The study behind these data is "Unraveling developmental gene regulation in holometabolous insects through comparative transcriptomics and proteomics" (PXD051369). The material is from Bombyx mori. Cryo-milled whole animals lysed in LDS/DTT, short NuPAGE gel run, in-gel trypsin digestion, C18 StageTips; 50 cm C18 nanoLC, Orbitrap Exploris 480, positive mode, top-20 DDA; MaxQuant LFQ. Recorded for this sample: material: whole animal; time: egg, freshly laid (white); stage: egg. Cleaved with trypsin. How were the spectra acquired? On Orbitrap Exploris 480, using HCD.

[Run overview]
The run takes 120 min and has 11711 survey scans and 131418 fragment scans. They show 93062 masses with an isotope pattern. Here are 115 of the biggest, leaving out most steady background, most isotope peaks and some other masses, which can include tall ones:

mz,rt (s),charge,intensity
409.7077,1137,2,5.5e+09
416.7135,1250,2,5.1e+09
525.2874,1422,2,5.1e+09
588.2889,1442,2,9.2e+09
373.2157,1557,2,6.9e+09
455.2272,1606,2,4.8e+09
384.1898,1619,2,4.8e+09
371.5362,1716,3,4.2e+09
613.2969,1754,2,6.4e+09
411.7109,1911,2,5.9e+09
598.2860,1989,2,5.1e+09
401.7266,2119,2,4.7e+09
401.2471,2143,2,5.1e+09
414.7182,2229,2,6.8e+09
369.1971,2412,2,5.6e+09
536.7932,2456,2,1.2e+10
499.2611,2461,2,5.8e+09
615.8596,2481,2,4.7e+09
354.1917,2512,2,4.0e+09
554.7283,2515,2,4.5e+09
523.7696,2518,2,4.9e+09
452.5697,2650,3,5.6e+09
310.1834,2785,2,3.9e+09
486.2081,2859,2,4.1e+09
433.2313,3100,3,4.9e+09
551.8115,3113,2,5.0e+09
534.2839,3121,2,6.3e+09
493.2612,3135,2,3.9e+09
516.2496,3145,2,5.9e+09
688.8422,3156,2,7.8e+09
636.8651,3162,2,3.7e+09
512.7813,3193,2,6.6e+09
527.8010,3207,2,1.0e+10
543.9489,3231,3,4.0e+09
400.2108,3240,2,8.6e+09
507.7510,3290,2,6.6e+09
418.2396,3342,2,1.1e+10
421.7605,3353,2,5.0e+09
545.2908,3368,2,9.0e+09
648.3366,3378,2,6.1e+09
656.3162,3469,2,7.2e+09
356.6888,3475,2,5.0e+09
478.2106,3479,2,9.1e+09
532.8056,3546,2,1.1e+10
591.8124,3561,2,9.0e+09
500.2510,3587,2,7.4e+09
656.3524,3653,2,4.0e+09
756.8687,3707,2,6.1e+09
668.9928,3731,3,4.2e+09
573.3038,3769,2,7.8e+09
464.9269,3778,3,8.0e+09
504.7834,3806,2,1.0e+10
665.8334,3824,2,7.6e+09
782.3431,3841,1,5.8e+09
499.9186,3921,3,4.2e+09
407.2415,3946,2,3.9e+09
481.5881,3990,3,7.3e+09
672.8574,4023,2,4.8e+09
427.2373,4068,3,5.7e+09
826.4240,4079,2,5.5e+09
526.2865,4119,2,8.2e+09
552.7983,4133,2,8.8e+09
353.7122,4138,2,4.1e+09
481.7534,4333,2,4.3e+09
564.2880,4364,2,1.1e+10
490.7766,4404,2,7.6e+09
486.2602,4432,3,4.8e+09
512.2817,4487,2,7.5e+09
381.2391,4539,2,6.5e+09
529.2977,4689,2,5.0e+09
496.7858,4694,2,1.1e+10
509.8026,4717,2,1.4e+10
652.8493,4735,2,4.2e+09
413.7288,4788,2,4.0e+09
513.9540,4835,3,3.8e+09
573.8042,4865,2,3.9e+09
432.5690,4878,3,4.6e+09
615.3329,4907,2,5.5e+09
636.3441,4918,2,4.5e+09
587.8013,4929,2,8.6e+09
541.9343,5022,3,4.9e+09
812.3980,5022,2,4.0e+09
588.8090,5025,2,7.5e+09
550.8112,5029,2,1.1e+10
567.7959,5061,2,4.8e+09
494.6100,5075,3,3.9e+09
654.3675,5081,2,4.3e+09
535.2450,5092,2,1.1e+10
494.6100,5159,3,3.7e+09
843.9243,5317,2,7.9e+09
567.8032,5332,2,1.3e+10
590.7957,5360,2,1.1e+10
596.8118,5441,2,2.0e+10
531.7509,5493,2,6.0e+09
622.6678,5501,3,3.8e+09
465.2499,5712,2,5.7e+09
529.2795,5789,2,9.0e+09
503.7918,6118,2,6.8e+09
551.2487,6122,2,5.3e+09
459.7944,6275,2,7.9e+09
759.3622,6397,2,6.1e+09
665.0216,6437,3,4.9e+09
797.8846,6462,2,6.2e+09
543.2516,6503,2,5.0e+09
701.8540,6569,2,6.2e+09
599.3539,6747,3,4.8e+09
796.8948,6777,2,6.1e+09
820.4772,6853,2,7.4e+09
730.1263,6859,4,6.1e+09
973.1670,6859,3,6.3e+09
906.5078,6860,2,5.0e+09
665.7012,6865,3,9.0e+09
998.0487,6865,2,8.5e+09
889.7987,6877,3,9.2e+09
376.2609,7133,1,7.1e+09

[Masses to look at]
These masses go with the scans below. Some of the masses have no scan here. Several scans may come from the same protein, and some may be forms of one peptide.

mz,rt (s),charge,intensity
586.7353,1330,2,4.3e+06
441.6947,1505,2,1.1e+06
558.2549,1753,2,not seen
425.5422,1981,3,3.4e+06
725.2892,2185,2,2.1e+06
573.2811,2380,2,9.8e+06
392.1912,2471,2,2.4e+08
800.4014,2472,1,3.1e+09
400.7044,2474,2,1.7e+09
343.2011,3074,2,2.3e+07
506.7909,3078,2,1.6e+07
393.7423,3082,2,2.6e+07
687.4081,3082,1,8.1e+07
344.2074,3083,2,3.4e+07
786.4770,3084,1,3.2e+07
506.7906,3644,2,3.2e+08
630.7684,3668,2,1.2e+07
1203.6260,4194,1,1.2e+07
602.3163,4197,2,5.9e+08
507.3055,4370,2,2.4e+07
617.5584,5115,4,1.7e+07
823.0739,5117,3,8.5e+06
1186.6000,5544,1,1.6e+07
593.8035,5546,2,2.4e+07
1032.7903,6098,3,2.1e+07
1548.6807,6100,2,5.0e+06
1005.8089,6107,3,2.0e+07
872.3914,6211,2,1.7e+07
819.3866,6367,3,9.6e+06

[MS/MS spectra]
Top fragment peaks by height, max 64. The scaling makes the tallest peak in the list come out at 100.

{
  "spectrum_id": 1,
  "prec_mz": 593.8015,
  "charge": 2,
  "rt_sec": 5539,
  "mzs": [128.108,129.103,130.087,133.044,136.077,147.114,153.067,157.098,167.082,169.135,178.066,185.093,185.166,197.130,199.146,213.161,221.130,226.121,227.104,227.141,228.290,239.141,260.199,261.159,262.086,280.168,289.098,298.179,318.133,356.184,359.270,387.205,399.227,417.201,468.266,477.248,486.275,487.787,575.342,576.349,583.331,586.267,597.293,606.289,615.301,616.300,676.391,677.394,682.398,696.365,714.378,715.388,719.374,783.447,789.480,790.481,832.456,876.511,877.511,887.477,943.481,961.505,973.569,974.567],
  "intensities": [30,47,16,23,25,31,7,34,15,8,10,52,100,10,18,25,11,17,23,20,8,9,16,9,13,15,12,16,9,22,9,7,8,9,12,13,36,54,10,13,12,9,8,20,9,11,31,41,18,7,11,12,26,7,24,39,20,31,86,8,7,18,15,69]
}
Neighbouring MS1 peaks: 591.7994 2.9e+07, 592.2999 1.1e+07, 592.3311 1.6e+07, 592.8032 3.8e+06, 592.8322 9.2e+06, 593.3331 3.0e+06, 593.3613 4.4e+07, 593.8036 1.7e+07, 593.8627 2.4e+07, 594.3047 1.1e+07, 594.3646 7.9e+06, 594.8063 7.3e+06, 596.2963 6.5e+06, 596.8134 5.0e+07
Peptide: [Gln->pyro-Glu]-QFKVPVTC[Carbamidomethyl]QP
ID confidence: fairly confident, 90%
Protein: Vitellogenin (VG, Q27309)
Peak annotations: 133.044: imm(C(cam)); 226.121: y2-18; 227.104: y2-17; 387.205: b3; 468.266: b4-18; 486.275: b4; 583.331: b5; 586.267: y5-18; 682.398: b6; 783.447: b7; 943.481: b8
Another precursor seems to contribute: VLPSITSEVLK [z=2] - 147.114: y1; 213.161: b2; 260.199: y2; 359.270: y3; 575.342: y5; 676.391: y6; 789.480: y7; 876.511: y8; 973.569: y9

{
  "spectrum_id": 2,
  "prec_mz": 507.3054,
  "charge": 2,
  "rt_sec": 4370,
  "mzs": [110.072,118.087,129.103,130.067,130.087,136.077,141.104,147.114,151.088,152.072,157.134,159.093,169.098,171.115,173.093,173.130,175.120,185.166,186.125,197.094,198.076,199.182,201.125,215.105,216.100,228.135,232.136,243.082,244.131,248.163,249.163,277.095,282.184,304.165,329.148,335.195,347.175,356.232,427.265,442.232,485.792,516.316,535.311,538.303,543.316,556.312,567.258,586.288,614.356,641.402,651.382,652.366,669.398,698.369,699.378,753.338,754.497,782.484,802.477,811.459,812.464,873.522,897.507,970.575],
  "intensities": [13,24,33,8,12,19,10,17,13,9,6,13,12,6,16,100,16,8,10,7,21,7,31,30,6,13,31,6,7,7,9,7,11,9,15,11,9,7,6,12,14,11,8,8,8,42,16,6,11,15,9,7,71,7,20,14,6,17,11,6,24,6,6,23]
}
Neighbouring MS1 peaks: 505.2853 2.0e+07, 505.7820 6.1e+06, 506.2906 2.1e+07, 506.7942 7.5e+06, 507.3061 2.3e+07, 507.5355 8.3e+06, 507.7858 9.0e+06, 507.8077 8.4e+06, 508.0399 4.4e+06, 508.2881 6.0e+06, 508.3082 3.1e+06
Peptide: KVQAEILNV
ID confidence: confident, 99%
Protein: Large ribosomal subunit protein uL16 (RpL10, Q5UAT0)
Peak annotations: 118.087: y1; 215.105: y2-17; 329.148: int. QAE; 356.232: b3; 427.265: b4; 442.232: int. QAEI; 538.303: b5-18; 556.312: b5; 641.402: a6; 651.382: b6-18; 652.366: b6-17; 669.398: b6; 782.484: b7

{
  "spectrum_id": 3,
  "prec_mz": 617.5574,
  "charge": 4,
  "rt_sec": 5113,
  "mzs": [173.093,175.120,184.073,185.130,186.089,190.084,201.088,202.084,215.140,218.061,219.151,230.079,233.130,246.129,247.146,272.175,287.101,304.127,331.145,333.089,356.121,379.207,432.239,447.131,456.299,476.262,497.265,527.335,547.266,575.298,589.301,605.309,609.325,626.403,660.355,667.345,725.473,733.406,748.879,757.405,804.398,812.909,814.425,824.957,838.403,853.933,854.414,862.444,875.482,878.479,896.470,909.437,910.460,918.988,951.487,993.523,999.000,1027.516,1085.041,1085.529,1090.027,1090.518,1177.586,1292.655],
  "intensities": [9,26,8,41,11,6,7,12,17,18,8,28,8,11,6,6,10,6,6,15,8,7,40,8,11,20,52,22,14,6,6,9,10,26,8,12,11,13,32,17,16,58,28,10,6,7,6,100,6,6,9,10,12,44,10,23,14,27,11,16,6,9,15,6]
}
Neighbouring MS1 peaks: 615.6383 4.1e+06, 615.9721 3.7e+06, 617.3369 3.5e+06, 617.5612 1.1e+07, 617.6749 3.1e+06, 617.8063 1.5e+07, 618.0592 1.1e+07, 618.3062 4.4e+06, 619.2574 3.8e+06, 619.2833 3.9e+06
Peptide: LANDGC[Carbamidomethyl]IVQYRPEHGPLDAWR
ID confidence: confident, 99%
Protein: Large ribosomal subunit protein uL16 (RpL10, Q5UAT0)
Peak annotations: 175.120: y1; 185.130: b2; 186.089: int. AN; 202.084: int. ND-28; 218.061: int. GC[Carbamidomethyl]; 230.079: int. ND; 287.101: int. NDG; 331.145: int. GC[Carbamidomethyl]I; 333.089: int. DGC[Carbamidomethyl]; 379.207: y6^2; 432.239: y3; 447.131: int. NDGC[Carbamidomethyl]; 547.266: y4; 575.298: y14^3; 589.301: y10^2; 660.355: y5; 667.345: y11^2; 748.879: y12^2; 757.405: y6; 804.398: y13-17^2; 812.909: y13^2; 814.425: y7; 853.933: y14-17^2; 862.444: y14^2; 918.988: y15^2; 951.487: y8; 999.000: y16^2; 1027.516: y17^2; 1177.586: y10

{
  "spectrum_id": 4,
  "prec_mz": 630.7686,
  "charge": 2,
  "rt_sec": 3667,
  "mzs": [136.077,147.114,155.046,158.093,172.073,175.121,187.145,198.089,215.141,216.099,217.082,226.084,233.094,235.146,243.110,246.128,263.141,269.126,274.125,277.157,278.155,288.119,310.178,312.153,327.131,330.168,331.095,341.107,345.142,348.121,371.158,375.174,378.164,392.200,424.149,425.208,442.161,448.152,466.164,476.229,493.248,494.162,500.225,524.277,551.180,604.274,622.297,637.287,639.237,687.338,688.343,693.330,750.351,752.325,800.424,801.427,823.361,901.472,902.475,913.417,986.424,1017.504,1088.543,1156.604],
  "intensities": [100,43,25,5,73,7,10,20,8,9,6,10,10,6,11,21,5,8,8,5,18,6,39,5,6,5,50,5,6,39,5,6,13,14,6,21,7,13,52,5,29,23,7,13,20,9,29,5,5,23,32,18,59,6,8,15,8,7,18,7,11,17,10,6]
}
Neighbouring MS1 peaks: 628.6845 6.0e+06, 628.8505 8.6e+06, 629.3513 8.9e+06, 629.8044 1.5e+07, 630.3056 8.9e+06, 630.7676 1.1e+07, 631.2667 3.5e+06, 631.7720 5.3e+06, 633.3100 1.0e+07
Peptide: C[Carbamidomethyl]LYALSC[Carbamidomethyl]GC[Carbamidomethyl]R selected as M+1
ID confidence: tentative, 55%
Protein: Nucleotide exchange factor Fes1 domain-containing protein (A0A8R1WLT9), if the peptide is right
Peak annotations: 136.077: imm(Y); 158.093: y1-17; 175.121: y1; 246.128: a2; 274.125: b2; 639.237: y5; 752.325: y6; 823.361: y7; 986.424: y8

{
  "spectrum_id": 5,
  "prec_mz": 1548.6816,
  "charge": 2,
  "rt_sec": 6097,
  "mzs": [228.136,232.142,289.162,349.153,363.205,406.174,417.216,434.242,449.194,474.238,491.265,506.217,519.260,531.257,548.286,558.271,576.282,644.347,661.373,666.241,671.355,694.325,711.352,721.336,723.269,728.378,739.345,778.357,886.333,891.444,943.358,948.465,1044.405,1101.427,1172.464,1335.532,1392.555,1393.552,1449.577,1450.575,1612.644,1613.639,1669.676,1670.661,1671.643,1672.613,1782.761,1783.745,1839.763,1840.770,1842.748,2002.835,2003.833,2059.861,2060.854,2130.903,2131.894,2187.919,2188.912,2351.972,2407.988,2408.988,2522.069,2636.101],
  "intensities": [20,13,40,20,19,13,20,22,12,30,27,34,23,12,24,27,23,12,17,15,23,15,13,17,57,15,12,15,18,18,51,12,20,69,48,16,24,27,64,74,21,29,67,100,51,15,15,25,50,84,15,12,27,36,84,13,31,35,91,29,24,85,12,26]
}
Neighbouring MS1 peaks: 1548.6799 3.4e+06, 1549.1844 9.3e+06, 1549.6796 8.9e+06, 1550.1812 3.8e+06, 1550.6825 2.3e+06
Peptide: GIGYAGGLGYGAGYGLGYGGYAGTGYGC[Carbamidomethyl]GC[Carbamidomethyl]GGR
ID confidence: confident, 99%
Protein: Chorion class B (BmCho-82, A0A0K2S3M6)
Peak annotations: 228.136: b3; 232.142: y2; 289.162: y3; 349.153: int. GYAG; 449.194: y4; 491.265: a6; 506.217: y5; 519.260: b6; 548.286: a7; 558.271: b7-18; 576.282: b7; 666.241: y6; 671.355: b8-18; 723.269: y7; 728.378: b9-18; 886.333: y8; 891.444: b10-18; 943.358: y9; 948.465: b11-18; 1044.405: y10; 1101.427: y11; 1172.464: y12; 1335.532: y13; 1392.555: y14; 1393.552: y14+i; 1449.577: y15; 1450.575: y15+i; 1612.644: y16; 1613.639: y16+i; 1669.676: y17; 1782.761: y18; 1839.763: y19; 1840.770: y19+i; 2002.835: y20; 2003.833: y20+i; 2059.861: y21; 2060.854: y21+i; 2130.903: y22; 2131.894: y22+i; 2187.919: y23; 2407.988: y25

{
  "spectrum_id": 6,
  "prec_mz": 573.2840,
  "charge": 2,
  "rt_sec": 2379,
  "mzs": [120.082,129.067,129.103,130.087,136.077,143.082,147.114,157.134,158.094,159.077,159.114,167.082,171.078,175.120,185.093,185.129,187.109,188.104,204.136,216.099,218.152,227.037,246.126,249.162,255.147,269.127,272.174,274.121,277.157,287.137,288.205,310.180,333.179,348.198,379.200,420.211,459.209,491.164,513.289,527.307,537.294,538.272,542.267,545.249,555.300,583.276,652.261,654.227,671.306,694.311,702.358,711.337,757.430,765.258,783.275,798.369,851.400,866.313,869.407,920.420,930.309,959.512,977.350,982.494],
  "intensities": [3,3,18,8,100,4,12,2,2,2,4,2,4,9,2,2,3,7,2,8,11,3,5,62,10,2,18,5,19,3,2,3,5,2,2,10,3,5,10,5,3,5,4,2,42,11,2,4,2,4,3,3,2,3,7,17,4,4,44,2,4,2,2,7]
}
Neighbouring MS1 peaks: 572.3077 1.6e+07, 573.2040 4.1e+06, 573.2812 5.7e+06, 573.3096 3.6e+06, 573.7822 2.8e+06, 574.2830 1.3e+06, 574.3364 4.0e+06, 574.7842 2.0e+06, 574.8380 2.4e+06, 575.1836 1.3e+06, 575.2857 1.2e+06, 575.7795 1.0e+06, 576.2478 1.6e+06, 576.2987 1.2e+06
Peptide: YLASQYSDAK
ID confidence: fairly confident, 90%
Protein: Nucleotide exchange factor Fes1 domain-containing protein (A0A8R1WLT9)
Peak annotations: 129.103: y1-18; 130.087: y1-17; 136.077: imm(Y); 147.114: y1; 157.134: int. LA-28; 159.077: int. AS; 185.129: int. LA; 188.104: int. SQ-28; 216.099: int. SQ; 218.152: y2; 249.162: a2; 269.127: int. ASQ-18; 277.157: b2; 287.137: int. ASQ; 333.179: y3; 348.198: b3; 420.211: y4; 583.276: y5; 694.311: y6-17; 711.337: y6; 798.369: y7; 851.400: y8-18; 869.407: y8; 982.494: y9

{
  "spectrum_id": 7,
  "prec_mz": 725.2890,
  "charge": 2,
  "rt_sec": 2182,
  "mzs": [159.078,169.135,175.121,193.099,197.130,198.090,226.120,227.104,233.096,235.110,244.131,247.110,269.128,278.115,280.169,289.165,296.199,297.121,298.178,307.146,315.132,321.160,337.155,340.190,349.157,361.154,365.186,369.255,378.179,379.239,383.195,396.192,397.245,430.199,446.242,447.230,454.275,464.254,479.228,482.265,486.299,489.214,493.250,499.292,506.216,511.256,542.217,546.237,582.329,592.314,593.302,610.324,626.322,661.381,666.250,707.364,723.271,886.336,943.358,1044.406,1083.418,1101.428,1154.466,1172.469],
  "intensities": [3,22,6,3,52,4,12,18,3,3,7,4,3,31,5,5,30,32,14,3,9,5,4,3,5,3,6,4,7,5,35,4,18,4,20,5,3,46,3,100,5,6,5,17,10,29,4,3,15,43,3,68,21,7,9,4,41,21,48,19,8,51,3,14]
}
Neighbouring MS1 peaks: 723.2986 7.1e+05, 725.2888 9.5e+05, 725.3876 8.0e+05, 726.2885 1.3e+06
Against scan 5, this peptide measures about 1646.79 Da lighter. The peaks in common include that scan's y5, y6, y7, y8, y9, y10, y11 and y12.
Peptide: GGYAGTGYGC[Carbamidomethyl]GC[Carbamidomethyl]GGR
ID confidence: confident, 99%
Protein: Chorion class B (BmCho-82, A0A0K2S3M6)
Peak annotations: 175.121: y1; 278.115: b3; 289.165: y3; 321.160: a4; 349.157: b4; 489.214: b6-18; 506.216: y5; 542.217: y11-18^2; 546.237: b7-18; 666.250: y6; 723.271: y7; 886.336: y8; 943.358: y9; 1044.406: y10; 1083.418: y11-18; 1101.428: y11; 1154.466: y12-18; 1172.469: y12

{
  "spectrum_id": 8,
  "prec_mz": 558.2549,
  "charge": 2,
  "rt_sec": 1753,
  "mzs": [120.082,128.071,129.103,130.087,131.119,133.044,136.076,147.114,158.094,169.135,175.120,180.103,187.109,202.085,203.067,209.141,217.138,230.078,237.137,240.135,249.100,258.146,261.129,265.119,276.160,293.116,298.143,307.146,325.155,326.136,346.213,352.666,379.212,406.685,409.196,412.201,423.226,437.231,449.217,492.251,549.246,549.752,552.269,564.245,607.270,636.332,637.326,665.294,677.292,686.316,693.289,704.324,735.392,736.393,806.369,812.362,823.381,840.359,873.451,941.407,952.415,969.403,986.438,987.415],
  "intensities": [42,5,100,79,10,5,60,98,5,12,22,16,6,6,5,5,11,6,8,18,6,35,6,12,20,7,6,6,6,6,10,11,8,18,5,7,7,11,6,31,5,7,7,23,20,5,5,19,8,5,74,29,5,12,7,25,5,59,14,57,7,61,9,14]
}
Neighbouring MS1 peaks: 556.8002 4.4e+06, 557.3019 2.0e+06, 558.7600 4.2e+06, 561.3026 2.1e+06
Peptide: YERDEFEK
ID confidence: confident, 99%
Protein: Large ribosomal subunit protein uL16 (RpL10, Q5UAT0)
Peak annotations: 120.082: imm(F); 129.103: y1-18; 130.087: y1-17; 136.076: imm(Y); 147.114: y1; 258.146: y2-18; 265.119: a2; 276.160: y2; 293.116: b2; 412.201: y6^2; 423.226: y3; 449.217: b3; 549.246: precursor-18^2; 549.752: precursor-17^2; 552.269: y4; 564.245: b4; 665.294: a5; 693.289: b5; 806.369: y6-17; 812.362: a6; 840.359: b6; 941.407: a7; 969.403: b7

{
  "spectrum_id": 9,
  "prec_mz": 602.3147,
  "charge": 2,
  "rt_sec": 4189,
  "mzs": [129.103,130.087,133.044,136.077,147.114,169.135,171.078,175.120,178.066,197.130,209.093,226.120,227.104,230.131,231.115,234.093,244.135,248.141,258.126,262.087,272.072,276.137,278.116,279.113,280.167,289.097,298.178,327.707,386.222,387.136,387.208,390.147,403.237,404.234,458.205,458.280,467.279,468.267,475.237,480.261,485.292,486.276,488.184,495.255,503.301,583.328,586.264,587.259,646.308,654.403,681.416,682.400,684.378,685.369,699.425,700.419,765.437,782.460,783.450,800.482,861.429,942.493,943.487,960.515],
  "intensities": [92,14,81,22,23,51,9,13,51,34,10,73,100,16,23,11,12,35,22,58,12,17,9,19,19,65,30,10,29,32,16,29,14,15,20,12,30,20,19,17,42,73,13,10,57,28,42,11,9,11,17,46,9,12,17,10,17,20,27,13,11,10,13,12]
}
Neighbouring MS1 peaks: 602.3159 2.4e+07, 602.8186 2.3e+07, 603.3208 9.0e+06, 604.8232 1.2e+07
Against scan 1, this peptide measures about 17.03 Da heavier. Moved by the same mass: that scan's b3 to 404.234, b4 to 503.301, b6 to 699.425, b7 to 800.482, b8 to 960.515.
Peptide: QFKVPVTC[Carbamidomethyl]QP
ID confidence: confident, 99%
Protein: Vitellogenin (VG, Q27309)
Peak annotations: 133.044: imm(C(cam)); 169.135: int. VP-28; 197.130: int. VP; 226.120: y2-18; 227.104: y2-17; 234.093: int. TC[Carbamidomethyl]-28; 244.135: y2; 248.141: a2; 258.126: b2-18; 262.087: int. TC[Carbamidomethyl]; 276.137: b2; 280.167: int. PVT-18; 298.178: int. PVT; 386.222: b3-18; 387.136: y3-17; 387.208: b3-17; 390.147: int. TC[Carbamidomethyl]Q; 404.234: b3; 485.292: b4-18; 486.276: b4-17; 488.184: y4-17; 503.301: b4; 583.328: b5-17; 586.264: y5-18; 587.259: y5-17; 681.416: b6-18; 682.400: b6-17; 699.425: b6; 782.460: b7-18; 783.450: b7-17; 800.482: b7; 942.493: b8-18; 943.487: b8-17; 960.515: b8

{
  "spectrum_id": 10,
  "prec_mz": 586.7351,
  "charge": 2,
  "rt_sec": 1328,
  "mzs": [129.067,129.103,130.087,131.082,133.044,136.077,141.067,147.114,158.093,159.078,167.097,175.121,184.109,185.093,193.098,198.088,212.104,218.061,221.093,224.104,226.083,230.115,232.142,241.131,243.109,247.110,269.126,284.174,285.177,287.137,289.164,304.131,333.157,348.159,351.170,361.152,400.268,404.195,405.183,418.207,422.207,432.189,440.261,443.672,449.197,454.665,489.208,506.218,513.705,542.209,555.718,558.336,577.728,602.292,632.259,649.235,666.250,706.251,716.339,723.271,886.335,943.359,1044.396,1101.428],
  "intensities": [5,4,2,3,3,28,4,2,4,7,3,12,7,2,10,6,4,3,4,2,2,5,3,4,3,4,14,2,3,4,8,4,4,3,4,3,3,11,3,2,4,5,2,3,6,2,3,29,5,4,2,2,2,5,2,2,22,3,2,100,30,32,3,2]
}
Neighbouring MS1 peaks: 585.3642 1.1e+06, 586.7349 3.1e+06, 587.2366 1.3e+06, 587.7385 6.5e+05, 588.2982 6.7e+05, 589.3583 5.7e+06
Relative to scan 7, the neutral mass is about 277.11 Da lighter. Shared peaks include that scan's y1, y3, y5, y6, y7, y8, y9 and y11.
Peptide: AGTGYGC[Carbamidomethyl]GC[Carbamidomethyl]GGR
ID confidence: confident, 99%
Protein: Chorion class B (BmCho-82, A0A0K2S3M6)
Peak annotations: 129.067: b2; 131.082: int. GT-28; 133.044: imm(C(cam)); 136.077: imm(Y); 141.067: int. GT-18; 158.093: y1-17; 159.078: int. GT; 175.121: y1; 193.098: int. GY-28; 212.104: b3-18; 218.061: int. GC[Carbamidomethyl]; 221.093: int. GY; 230.115: b3; 232.142: y2; 269.126: b4-18; 287.137: b4; 289.164: y3; 432.189: b5-18; 443.672: y8^2; 449.197: y4; 489.208: b6-18; 506.218: y5; 513.705: y10-18^2; 542.209: y11-18^2; 577.728: precursor-18^2; 666.250: y6; 706.251: y7-17; 723.271: y7; 886.335: y8; 943.359: y9; 1101.428: y11

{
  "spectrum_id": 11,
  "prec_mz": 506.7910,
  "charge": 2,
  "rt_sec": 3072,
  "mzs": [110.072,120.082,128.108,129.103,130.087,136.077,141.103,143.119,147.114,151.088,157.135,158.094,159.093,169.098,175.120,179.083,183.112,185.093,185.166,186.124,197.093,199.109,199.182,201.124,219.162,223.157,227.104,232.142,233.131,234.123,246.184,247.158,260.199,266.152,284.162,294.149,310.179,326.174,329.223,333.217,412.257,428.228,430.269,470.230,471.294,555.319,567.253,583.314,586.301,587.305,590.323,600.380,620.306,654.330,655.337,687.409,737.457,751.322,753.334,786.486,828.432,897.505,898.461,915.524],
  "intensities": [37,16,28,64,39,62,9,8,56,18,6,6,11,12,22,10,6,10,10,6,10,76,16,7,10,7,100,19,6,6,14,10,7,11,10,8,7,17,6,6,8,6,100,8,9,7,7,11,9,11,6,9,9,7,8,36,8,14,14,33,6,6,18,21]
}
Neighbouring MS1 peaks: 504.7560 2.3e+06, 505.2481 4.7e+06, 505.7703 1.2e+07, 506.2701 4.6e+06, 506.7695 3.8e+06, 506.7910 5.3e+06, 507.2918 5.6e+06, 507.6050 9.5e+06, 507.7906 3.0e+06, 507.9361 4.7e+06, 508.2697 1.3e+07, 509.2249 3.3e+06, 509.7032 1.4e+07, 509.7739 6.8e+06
Peptide: PEVSGIPSVK
ID confidence: confident, 99%
Protein: Vitellogenin (VG, Q27309)
Peak annotations: 129.103: y1-18; 130.087: y1-17; 147.114: y1; 185.093: int. PS; 199.109: a2; 227.104: b2; 246.184: y2; 266.152: int. PSV-18; 284.162: int. PSV; 326.174: b3; 333.217: y3; 412.257: y4-18; 430.269: y4; 470.230: b5; 555.319: a6; 583.314: b6; 600.380: y6; 687.409: y7; 786.486: y8; 897.505: y9-18; 915.524: y9

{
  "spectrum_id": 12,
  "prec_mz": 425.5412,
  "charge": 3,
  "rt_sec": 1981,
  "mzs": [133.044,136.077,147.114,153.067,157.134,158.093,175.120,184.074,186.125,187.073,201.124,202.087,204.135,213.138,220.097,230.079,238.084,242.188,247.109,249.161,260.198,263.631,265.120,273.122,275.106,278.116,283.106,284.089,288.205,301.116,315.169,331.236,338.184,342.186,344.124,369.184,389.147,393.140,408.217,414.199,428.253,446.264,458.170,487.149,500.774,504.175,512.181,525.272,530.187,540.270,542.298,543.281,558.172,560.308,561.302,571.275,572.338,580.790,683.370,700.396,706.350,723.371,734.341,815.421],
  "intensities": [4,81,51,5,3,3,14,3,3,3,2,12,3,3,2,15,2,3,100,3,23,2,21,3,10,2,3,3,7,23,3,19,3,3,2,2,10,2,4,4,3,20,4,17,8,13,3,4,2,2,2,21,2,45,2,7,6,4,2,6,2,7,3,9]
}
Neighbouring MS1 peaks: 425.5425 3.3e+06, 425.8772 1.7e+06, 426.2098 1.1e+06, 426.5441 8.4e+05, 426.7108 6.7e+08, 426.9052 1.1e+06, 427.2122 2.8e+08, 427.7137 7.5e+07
Peptide: NC[Carbamidomethyl]GKDQFHIR
ID confidence: fairly confident, 90%
Protein: Large ribosomal subunit protein uL16 (RpL10, Q5UAT0)
Peak annotations: 133.044: imm(C(cam)); 158.093: y1-17; 175.120: y1; 213.138: y3^2; 288.205: y2; 342.186: y5-17^2; 408.217: y6^2; 500.774: y8^2; 572.338: y4; 580.790: y9^2; 683.370: y5-17; 700.396: y5; 815.421: y6

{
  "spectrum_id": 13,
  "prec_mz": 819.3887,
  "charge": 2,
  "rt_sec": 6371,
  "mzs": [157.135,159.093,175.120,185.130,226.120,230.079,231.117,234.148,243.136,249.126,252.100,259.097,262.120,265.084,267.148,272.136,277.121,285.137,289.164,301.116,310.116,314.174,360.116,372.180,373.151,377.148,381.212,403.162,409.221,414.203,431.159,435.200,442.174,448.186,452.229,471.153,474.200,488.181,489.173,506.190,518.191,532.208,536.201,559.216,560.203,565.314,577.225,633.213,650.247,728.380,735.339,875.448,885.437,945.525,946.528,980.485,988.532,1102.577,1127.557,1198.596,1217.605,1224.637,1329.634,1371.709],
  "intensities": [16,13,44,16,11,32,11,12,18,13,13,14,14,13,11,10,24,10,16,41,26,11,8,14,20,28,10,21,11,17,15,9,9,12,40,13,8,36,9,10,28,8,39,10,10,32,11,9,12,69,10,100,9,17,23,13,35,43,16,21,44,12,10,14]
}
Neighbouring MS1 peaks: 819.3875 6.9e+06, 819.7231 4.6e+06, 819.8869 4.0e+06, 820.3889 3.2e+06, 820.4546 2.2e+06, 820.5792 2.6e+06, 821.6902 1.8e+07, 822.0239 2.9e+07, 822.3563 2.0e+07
Peptide: no reliable match

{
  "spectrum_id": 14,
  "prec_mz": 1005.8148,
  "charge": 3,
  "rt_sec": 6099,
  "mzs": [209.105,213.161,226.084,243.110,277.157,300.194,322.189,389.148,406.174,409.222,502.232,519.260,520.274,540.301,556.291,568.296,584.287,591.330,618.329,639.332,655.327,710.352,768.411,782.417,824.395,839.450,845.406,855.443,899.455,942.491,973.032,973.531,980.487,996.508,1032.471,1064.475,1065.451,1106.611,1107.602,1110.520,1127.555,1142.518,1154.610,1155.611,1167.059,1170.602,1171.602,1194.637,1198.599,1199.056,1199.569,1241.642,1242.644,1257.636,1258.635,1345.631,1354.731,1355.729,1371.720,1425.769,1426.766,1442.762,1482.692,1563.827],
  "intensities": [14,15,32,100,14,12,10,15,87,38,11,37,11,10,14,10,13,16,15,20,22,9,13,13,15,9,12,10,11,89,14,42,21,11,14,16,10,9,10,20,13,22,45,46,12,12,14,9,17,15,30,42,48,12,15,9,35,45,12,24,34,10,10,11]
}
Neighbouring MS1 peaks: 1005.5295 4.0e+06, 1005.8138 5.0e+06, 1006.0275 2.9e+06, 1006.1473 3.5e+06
Peptide: NQYLVLGVGTNPNGDQM[Oxidation]AFGVNSVDSFR
ID confidence: tentative, 40%
Peak annotations: 226.084: b2-17; 243.110: b2; 322.189: y2; 389.148: b3-17; 406.174: b3; 409.222: y3; 502.232: b4-17; 519.260: b4; 618.329: b5; 710.352: y6; 824.395: y7; 980.487: y9; 1110.520: y10-17; 1127.555: y10; 1198.599: y11; 1199.569: y23^2; 1345.631: y12

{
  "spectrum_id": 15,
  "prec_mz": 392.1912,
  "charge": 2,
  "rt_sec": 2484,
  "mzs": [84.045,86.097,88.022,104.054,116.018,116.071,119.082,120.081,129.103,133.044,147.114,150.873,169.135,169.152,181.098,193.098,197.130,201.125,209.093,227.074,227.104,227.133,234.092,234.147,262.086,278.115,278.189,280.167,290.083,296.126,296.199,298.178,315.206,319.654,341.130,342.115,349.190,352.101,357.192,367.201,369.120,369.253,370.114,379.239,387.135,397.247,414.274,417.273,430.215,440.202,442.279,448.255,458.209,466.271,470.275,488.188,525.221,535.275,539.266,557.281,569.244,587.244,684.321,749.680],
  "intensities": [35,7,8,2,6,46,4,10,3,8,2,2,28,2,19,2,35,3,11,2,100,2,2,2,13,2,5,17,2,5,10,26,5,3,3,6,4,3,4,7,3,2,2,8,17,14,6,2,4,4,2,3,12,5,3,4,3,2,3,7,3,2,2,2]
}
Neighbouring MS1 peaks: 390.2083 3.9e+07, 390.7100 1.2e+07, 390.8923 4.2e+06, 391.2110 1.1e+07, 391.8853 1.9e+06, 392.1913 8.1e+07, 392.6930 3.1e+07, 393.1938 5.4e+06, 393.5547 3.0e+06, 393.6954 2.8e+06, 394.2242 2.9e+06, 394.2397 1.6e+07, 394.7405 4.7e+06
Peptide: VPVTC[Carbamidomethyl]Q[Ammonia-loss]P
ID confidence: fairly confident, 90%
Protein: Vitellogenin (VG, Q27309)
Peak annotations: 116.071: y1; 133.044: imm(C(cam)); 169.135: a2; 197.130: b2; 201.125: int. VT; 209.093: y2-18; 227.104: y2; 234.092: int. TC[Carbamidomethyl]-28; 262.086: int. TC[Carbamidomethyl]; 278.189: b3-18; 280.167: int. PVT-18; 296.199: b3; 298.178: int. PVT; 369.253: a4; 379.239: b4-18; 387.135: y3; 397.247: b4; 458.209: int. PVTC[Carbamidomethyl]; 488.188: y4; 539.266: b5-18; 557.281: b5; 569.244: y5-18

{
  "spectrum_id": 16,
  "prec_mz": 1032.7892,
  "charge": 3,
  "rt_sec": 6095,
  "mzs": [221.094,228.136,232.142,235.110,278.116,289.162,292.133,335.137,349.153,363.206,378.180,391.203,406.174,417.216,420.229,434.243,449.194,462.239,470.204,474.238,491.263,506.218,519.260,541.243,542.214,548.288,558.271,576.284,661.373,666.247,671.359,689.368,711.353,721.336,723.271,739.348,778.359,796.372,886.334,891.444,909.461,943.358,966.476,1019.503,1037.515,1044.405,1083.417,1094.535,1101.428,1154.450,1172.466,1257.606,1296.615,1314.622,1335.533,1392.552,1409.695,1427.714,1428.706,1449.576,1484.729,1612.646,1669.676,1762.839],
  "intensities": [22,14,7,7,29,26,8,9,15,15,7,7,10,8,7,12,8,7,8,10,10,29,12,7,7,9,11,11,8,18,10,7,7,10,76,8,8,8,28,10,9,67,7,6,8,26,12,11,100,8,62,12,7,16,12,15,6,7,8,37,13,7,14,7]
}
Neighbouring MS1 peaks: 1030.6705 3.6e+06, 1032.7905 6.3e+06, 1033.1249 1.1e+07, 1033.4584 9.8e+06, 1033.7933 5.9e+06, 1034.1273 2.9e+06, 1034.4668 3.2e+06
The same neutral mass as scan 5, at another charge and at about the same time. The peaks in common include that scan's y10, y11, y12, y13, y14, y15, y16 and y17.
Peptide: GIGYAGGLGYGAGYGLGYGGYAGTGYGC[Carbamidomethyl]GC[Carbamidomethyl]GGR
ID confidence: confident, 99%
Protein: Chorion class B (BmCho-82, A0A0K2S3M6)
Peak annotations: 221.094: int. GY; 228.136: b3; 232.142: y2; 235.110: int. YA; 278.116: int. GYG; 289.162: y3; 292.133: int. GYA; 335.137: int. GYGG; 349.153: int. GYAG; 363.206: a4; 391.203: b4; 434.243: a5; 449.194: y4; 462.239: b5; 491.263: a6; 506.218: y5; 519.260: b6; 542.214: y11-18^2; 548.288: a7; 558.271: b7-18; 576.284: b7; 661.373: a8; 666.247: y6; 671.359: b8-18; 689.368: b8; 723.271: y7; 886.334: y8; 891.444: b10-18; 909.461: b10; 943.358: y9; 966.476: b11; 1019.503: b12-18; 1037.515: b12; 1044.405: y10; 1083.417: y11-18; 1094.535: b13; 1101.428: y11; 1154.450: y12-18; 1172.466: y12; 1257.606: b14; 1296.615: b15-18; 1314.622: b15; 1335.533: y13; 1392.552: y14; 1409.695: b16-18; 1427.714: b16; 1428.706: b16+i; 1449.576: y15; 1484.729: b17; 1612.646: y16; 1669.676: y17

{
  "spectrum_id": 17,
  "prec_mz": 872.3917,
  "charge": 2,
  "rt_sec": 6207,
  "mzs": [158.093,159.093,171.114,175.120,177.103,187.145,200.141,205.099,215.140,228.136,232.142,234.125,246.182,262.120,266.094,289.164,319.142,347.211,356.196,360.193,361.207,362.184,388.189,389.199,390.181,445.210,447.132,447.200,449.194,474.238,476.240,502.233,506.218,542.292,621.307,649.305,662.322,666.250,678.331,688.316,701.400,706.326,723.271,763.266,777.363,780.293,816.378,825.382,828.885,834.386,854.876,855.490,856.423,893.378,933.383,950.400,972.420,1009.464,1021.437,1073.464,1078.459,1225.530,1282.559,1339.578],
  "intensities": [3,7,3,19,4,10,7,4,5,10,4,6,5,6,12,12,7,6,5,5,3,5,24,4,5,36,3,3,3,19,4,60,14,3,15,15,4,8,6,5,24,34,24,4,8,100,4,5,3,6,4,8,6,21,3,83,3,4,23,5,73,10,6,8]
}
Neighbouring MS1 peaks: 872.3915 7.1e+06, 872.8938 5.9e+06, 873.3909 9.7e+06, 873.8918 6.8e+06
Peptide: QYLGGFGAGLGGC[Carbamidomethyl]GC[Carbamidomethyl]GGR
ID confidence: confident, 99%
Protein: Chorion class B (BmCho-82, A0A0K2S3M6)
Peak annotations: 158.093: y1-17; 171.114: int. LG; 175.120: y1; 177.103: int. GF-28; 205.099: int. GF; 228.136: int. LGG; 232.142: y2; 262.120: int. GGF; 289.164: y3; 319.142: int. GGFG; 388.189: b3-17; 445.210: b4-17; 449.194: y4; 502.233: b5-17; 506.218: y5; 649.305: b6-17; 666.250: y6; 706.326: b7-17; 723.271: y7; 763.266: y8-17; 777.363: b8-17; 780.293: y8; 834.386: b9-17; 893.378: y9; 950.400: y10; 1021.437: y11; 1078.459: y12; 1225.530: y13; 1282.559: y14; 1339.578: y15

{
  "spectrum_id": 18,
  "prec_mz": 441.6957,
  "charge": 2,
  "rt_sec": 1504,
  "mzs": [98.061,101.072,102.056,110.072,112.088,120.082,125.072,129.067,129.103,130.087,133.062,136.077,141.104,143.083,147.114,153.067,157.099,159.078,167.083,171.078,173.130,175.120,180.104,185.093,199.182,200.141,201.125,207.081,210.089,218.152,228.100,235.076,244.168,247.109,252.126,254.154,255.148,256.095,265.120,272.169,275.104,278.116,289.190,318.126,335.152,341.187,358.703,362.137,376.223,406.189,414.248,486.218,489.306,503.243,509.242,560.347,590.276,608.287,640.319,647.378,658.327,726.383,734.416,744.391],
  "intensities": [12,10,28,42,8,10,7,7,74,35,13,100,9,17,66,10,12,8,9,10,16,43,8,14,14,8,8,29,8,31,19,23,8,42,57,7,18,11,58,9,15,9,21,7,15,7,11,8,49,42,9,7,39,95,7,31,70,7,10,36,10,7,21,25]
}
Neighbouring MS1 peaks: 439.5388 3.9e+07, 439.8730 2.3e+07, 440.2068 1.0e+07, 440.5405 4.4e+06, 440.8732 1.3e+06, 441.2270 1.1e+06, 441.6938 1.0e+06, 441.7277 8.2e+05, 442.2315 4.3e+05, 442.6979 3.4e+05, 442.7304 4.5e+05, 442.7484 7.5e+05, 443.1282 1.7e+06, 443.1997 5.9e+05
Peptide: EYSPAC[Carbamidomethyl]R
ID confidence: confident, 99%
Protein: Nucleotide exchange factor Fes1 domain-containing protein (A0A8R1WLT9)
Peak annotations: 102.056: a1; 112.088: imm(R-17); 136.077: imm(Y); 175.120: y1; 252.126: y4^2; 265.120: a2; 275.104: b2-18; 318.126: y2-17; 335.152: y2; 362.137: b3-18; 406.189: y3; 486.218: y4-17; 503.243: y4; 590.276: y5
Another precursor seems to contribute: M[Oxidation]SSALSAAK [z=2] - 147.114: y1; 218.152: y2; 235.076: b2; 289.190: y3; 376.223: y4; 489.306: y5; 560.347: y6; 647.378: y7

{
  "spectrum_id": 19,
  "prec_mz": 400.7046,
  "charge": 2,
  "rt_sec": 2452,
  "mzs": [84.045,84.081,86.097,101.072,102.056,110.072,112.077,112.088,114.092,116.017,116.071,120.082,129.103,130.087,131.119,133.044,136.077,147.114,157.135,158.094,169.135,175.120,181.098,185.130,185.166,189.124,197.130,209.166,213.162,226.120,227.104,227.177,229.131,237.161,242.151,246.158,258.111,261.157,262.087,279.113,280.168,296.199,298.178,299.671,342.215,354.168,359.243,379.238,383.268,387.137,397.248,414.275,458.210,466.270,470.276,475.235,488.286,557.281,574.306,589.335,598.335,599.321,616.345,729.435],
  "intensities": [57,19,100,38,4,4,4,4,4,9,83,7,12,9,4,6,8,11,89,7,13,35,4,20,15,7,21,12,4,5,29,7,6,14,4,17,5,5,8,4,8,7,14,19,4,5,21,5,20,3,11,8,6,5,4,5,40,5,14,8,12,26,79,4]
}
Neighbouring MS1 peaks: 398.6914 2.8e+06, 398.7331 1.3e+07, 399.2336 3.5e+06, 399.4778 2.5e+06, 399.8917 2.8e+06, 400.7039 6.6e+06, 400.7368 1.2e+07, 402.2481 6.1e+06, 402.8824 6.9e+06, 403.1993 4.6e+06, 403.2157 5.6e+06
Against scan 15, the neutral mass is about 17.03 Da heavier. Shared peaks include that scan's b2, b3, b4, b5 and y1.
Peptide: VPVTC[Carbamidomethyl]QP
ID confidence: fairly confident, 95%
Protein: Vitellogenin (VG, Q27309)
Peak annotations: 84.045: imm(Q-17); 101.072: imm(Q); 116.071: y1; 133.044: imm(C(cam)); 169.135: a2; 197.130: b2; 226.120: y2-18; 227.104: y2-17; 296.199: b3; 379.238: b4-18; 387.137: y3-17; 397.248: b4; 557.281: b5

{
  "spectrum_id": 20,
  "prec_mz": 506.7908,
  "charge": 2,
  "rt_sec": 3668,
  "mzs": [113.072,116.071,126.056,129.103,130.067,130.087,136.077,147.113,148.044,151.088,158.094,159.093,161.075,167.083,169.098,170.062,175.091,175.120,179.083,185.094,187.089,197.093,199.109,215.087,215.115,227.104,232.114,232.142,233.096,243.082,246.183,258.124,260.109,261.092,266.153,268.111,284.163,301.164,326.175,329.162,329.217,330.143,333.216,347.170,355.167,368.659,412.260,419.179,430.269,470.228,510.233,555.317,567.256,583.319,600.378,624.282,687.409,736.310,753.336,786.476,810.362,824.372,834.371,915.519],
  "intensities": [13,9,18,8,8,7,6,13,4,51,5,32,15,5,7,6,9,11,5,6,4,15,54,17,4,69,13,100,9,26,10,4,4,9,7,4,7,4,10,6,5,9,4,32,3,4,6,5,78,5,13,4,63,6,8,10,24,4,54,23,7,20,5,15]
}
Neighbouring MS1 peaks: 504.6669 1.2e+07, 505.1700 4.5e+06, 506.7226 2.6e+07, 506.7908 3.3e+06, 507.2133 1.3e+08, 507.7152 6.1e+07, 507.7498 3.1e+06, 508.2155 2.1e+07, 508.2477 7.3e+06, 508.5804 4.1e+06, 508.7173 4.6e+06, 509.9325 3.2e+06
The same precursor as scan 11, but 10 min later. Shared peaks include that scan's y1, y2, y3, y4, y6, y7, y8 and y9.
Peptide: PEVSGIPSVK
ID confidence: confident, 99%
Protein: Vitellogenin (VG, Q27309)
Peak annotations: 129.103: y1-18; 130.087: y1-17; 147.113: y1; 199.109: a2; 227.104: b2; 246.183: y2; 266.153: int. PSV-18; 284.163: int. PSV; 326.175: b3; 333.216: y3; 412.260: y4-18; 430.269: y4; 470.228: b5; 555.317: a6; 583.319: b6; 600.378: y6; 687.409: y7; 786.476: y8; 915.519: y9

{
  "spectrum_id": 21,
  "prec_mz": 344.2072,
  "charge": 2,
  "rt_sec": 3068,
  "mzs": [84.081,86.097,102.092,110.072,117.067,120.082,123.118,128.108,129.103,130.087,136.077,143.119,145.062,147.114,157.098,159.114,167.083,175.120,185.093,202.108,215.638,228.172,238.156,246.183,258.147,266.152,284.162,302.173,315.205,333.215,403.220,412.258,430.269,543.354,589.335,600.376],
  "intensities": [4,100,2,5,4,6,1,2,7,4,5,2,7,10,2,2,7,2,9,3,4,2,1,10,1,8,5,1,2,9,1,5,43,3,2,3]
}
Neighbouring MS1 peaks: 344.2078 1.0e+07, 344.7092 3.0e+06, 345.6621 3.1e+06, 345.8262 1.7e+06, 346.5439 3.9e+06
Relative to scan 20, the neutral mass is about 325.17 Da lighter. Recurring here: scan 20's y1, y2, y3, y4 and y6. Moved by the same mass: scan 20's b5 to 145.062 (b2 here), b6 to 258.147 (b3 here).
Peptide: SGIPSVK
ID confidence: confident, 99%
Protein: Vitellogenin (VG, Q27309)
Peak annotations: 84.081: imm(K-17); 86.097: imm(L/I); 117.067: a2; 129.103: y1-18; 130.087: y1-17; 145.062: b2; 147.114: y1; 157.098: int. PS-28; 167.083: int. PS-18; 185.093: int. PS; 215.638: y4^2; 228.172: y2-18; 246.183: y2; 258.147: b3; 266.152: int. PSV-18; 284.162: int. PSV; 315.205: y3-18; 333.215: y3; 412.258: y4-18; 430.269: y4; 543.354: y5; 600.376: y6

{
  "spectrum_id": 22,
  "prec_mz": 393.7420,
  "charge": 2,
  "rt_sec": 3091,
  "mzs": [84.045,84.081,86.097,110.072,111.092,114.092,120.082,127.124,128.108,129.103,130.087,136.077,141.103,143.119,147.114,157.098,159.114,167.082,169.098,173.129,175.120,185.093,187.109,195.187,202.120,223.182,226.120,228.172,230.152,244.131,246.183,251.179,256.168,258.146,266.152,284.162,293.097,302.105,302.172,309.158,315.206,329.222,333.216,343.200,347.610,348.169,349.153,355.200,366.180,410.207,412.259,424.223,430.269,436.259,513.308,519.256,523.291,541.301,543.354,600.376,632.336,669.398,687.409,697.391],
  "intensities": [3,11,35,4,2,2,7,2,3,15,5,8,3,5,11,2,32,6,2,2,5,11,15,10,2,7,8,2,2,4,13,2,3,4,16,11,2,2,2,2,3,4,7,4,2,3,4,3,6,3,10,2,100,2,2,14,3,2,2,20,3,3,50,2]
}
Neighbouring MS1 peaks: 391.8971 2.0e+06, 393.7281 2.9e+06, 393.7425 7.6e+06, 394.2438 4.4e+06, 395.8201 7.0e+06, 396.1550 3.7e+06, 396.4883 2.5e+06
Relative to scan 21, the neutral mass is about 99.07 Da heavier. The two peak together, so the shorter may have broken off the longer in the ion source. Recurring here: that scan's y1, y2, y3, y4, y5 and y6. Moved by the same mass: scan 21's b2 to 244.131 (b3 here).
Peptide: VSGIPSVK
ID confidence: confident, 99%
Protein: Vitellogenin (VG, Q27309)
Peak annotations: 84.081: imm(K-17); 86.097: imm(L/I); 129.103: y1-18; 130.087: y1-17; 147.114: y1; 157.098: int. PS-28; 159.114: a2; 167.082: int. PS-18; 169.098: b2-18; 185.093: int. PS; 187.109: b2; 226.120: b3-18; 228.172: y2-18; 244.131: b3; 246.183: y2; 258.146: int. SGI; 266.152: int. PSV-18; 284.162: int. PSV; 315.206: y3-18; 333.216: y3; 355.200: int. SGIP; 412.259: y4-18; 430.269: y4; 436.259: b5-18; 513.308: a6; 523.291: b6-18; 541.301: b6; 543.354: y5; 600.376: y6; 669.398: y7-18; 687.409: y7

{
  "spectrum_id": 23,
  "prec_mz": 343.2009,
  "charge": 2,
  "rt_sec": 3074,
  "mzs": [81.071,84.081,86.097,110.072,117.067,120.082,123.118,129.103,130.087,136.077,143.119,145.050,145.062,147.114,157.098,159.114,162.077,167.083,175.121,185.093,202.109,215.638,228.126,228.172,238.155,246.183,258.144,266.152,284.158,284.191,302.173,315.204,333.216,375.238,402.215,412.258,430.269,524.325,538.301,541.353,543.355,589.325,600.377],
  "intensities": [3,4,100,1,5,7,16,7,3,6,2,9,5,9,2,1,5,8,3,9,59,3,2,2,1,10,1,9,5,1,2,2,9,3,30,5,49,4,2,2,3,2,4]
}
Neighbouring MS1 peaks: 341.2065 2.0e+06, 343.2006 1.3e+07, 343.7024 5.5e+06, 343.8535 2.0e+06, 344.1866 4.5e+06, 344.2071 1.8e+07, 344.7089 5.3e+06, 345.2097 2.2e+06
Peptide: unassigned

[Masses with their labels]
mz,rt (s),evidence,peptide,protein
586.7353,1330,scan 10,AGTGYGC[Carbamidomethyl]GC[Carbamidomethyl]GGR,BmCho-82
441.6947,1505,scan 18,EYSPAC[Carbamidomethyl]R,Nucleotide exchange factor Fes1 domain-containing protein (A0A8R1WLT9)
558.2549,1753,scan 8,YERDEFEK,RpL10
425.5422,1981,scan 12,NC[Carbamidomethyl]GKDQFHIR,RpL10
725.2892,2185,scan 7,GGYAGTGYGC[Carbamidomethyl]GC[Carbamidomethyl]GGR,BmCho-82
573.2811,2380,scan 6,YLASQYSDAK,Nucleotide exchange factor Fes1 domain-containing protein (A0A8R1WLT9)
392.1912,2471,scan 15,VPVTC[Carbamidomethyl]Q[Ammonia-loss]P,VG
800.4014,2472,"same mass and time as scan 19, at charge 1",VPVTC[Carbamidomethyl]QP,VG
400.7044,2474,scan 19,VPVTC[Carbamidomethyl]QP,VG
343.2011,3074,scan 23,unknown,-
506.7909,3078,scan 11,PEVSGIPSVK,VG
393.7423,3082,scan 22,VSGIPSVK,VG
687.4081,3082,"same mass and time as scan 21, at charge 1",SGIPSVK,VG
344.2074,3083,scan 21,SGIPSVK,VG
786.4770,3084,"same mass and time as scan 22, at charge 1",VSGIPSVK,VG
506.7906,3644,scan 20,PEVSGIPSVK,VG
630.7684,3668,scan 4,C[Carbamidomethyl]LYALSC[Carbamidomethyl]GC[Carbamidomethyl]R selected as M+1 (uncertain),"Nucleotide exchange factor Fes1 domain-containing protein (A0A8R1WLT9), if the peptide is right"
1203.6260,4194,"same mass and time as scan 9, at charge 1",QFKVPVTC[Carbamidomethyl]QP,VG
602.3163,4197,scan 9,QFKVPVTC[Carbamidomethyl]QP,VG
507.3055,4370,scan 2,KVQAEILNV,RpL10
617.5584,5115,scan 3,LANDGC[Carbamidomethyl]IVQYRPEHGPLDAWR,RpL10
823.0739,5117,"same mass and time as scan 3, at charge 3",LANDGC[Carbamidomethyl]IVQYRPEHGPLDAWR,RpL10
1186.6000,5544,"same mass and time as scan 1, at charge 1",[Gln->pyro-Glu]-QFKVPVTC[Carbamidomethyl]QP,VG
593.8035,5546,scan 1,[Gln->pyro-Glu]-QFKVPVTC[Carbamidomethyl]QP,VG
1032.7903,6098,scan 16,GIGYAGGLGYGAGYGLGYGGYAGTGYGC[Carbamidomethyl]GC[Carbamidomethyl]GGR,BmCho-82
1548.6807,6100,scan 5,GIGYAGGLGYGAGYGLGYGGYAGTGYGC[Carbamidomethyl]GC[Carbamidomethyl]GGR,BmCho-82
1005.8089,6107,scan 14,NQYLVLGVGTNPNGDQM[Oxidation]AFGVNSVDSFR (only a guess),-
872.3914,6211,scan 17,QYLGGFGAGLGGC[Carbamidomethyl]GC[Carbamidomethyl]GGR,BmCho-82
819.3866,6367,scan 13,unknown,-

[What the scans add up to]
- Scans 1, 9, 11, 15, 19, 20, 21 and 22: 5 peptides of Vitellogenin (VG, Q27309). These scans cover residues 1763-1782 of its 1782 residues.
- Scans 2, 3, 8 and 12: 4 peptides of Large ribosomal subunit protein uL16 (RpL10, Q5UAT0). These scans cover residues 79-88, 176-183 and 190-219 of its 219 residues.
- Scans 5, 7, 10, 16 and 17: 4 peptides of Chorion class B (BmCho-82, A0A0K2S3M6). These scans cover residues 22-39 and 128-160 of its 162 residues.
- Scans 6 and 18: 2 peptides of Nucleotide exchange factor Fes1 domain-containing protein (A0A8R1WLT9). These scans cover residues 206-212 and 244-253 of its 352 residues. Scan 4 may belong here too.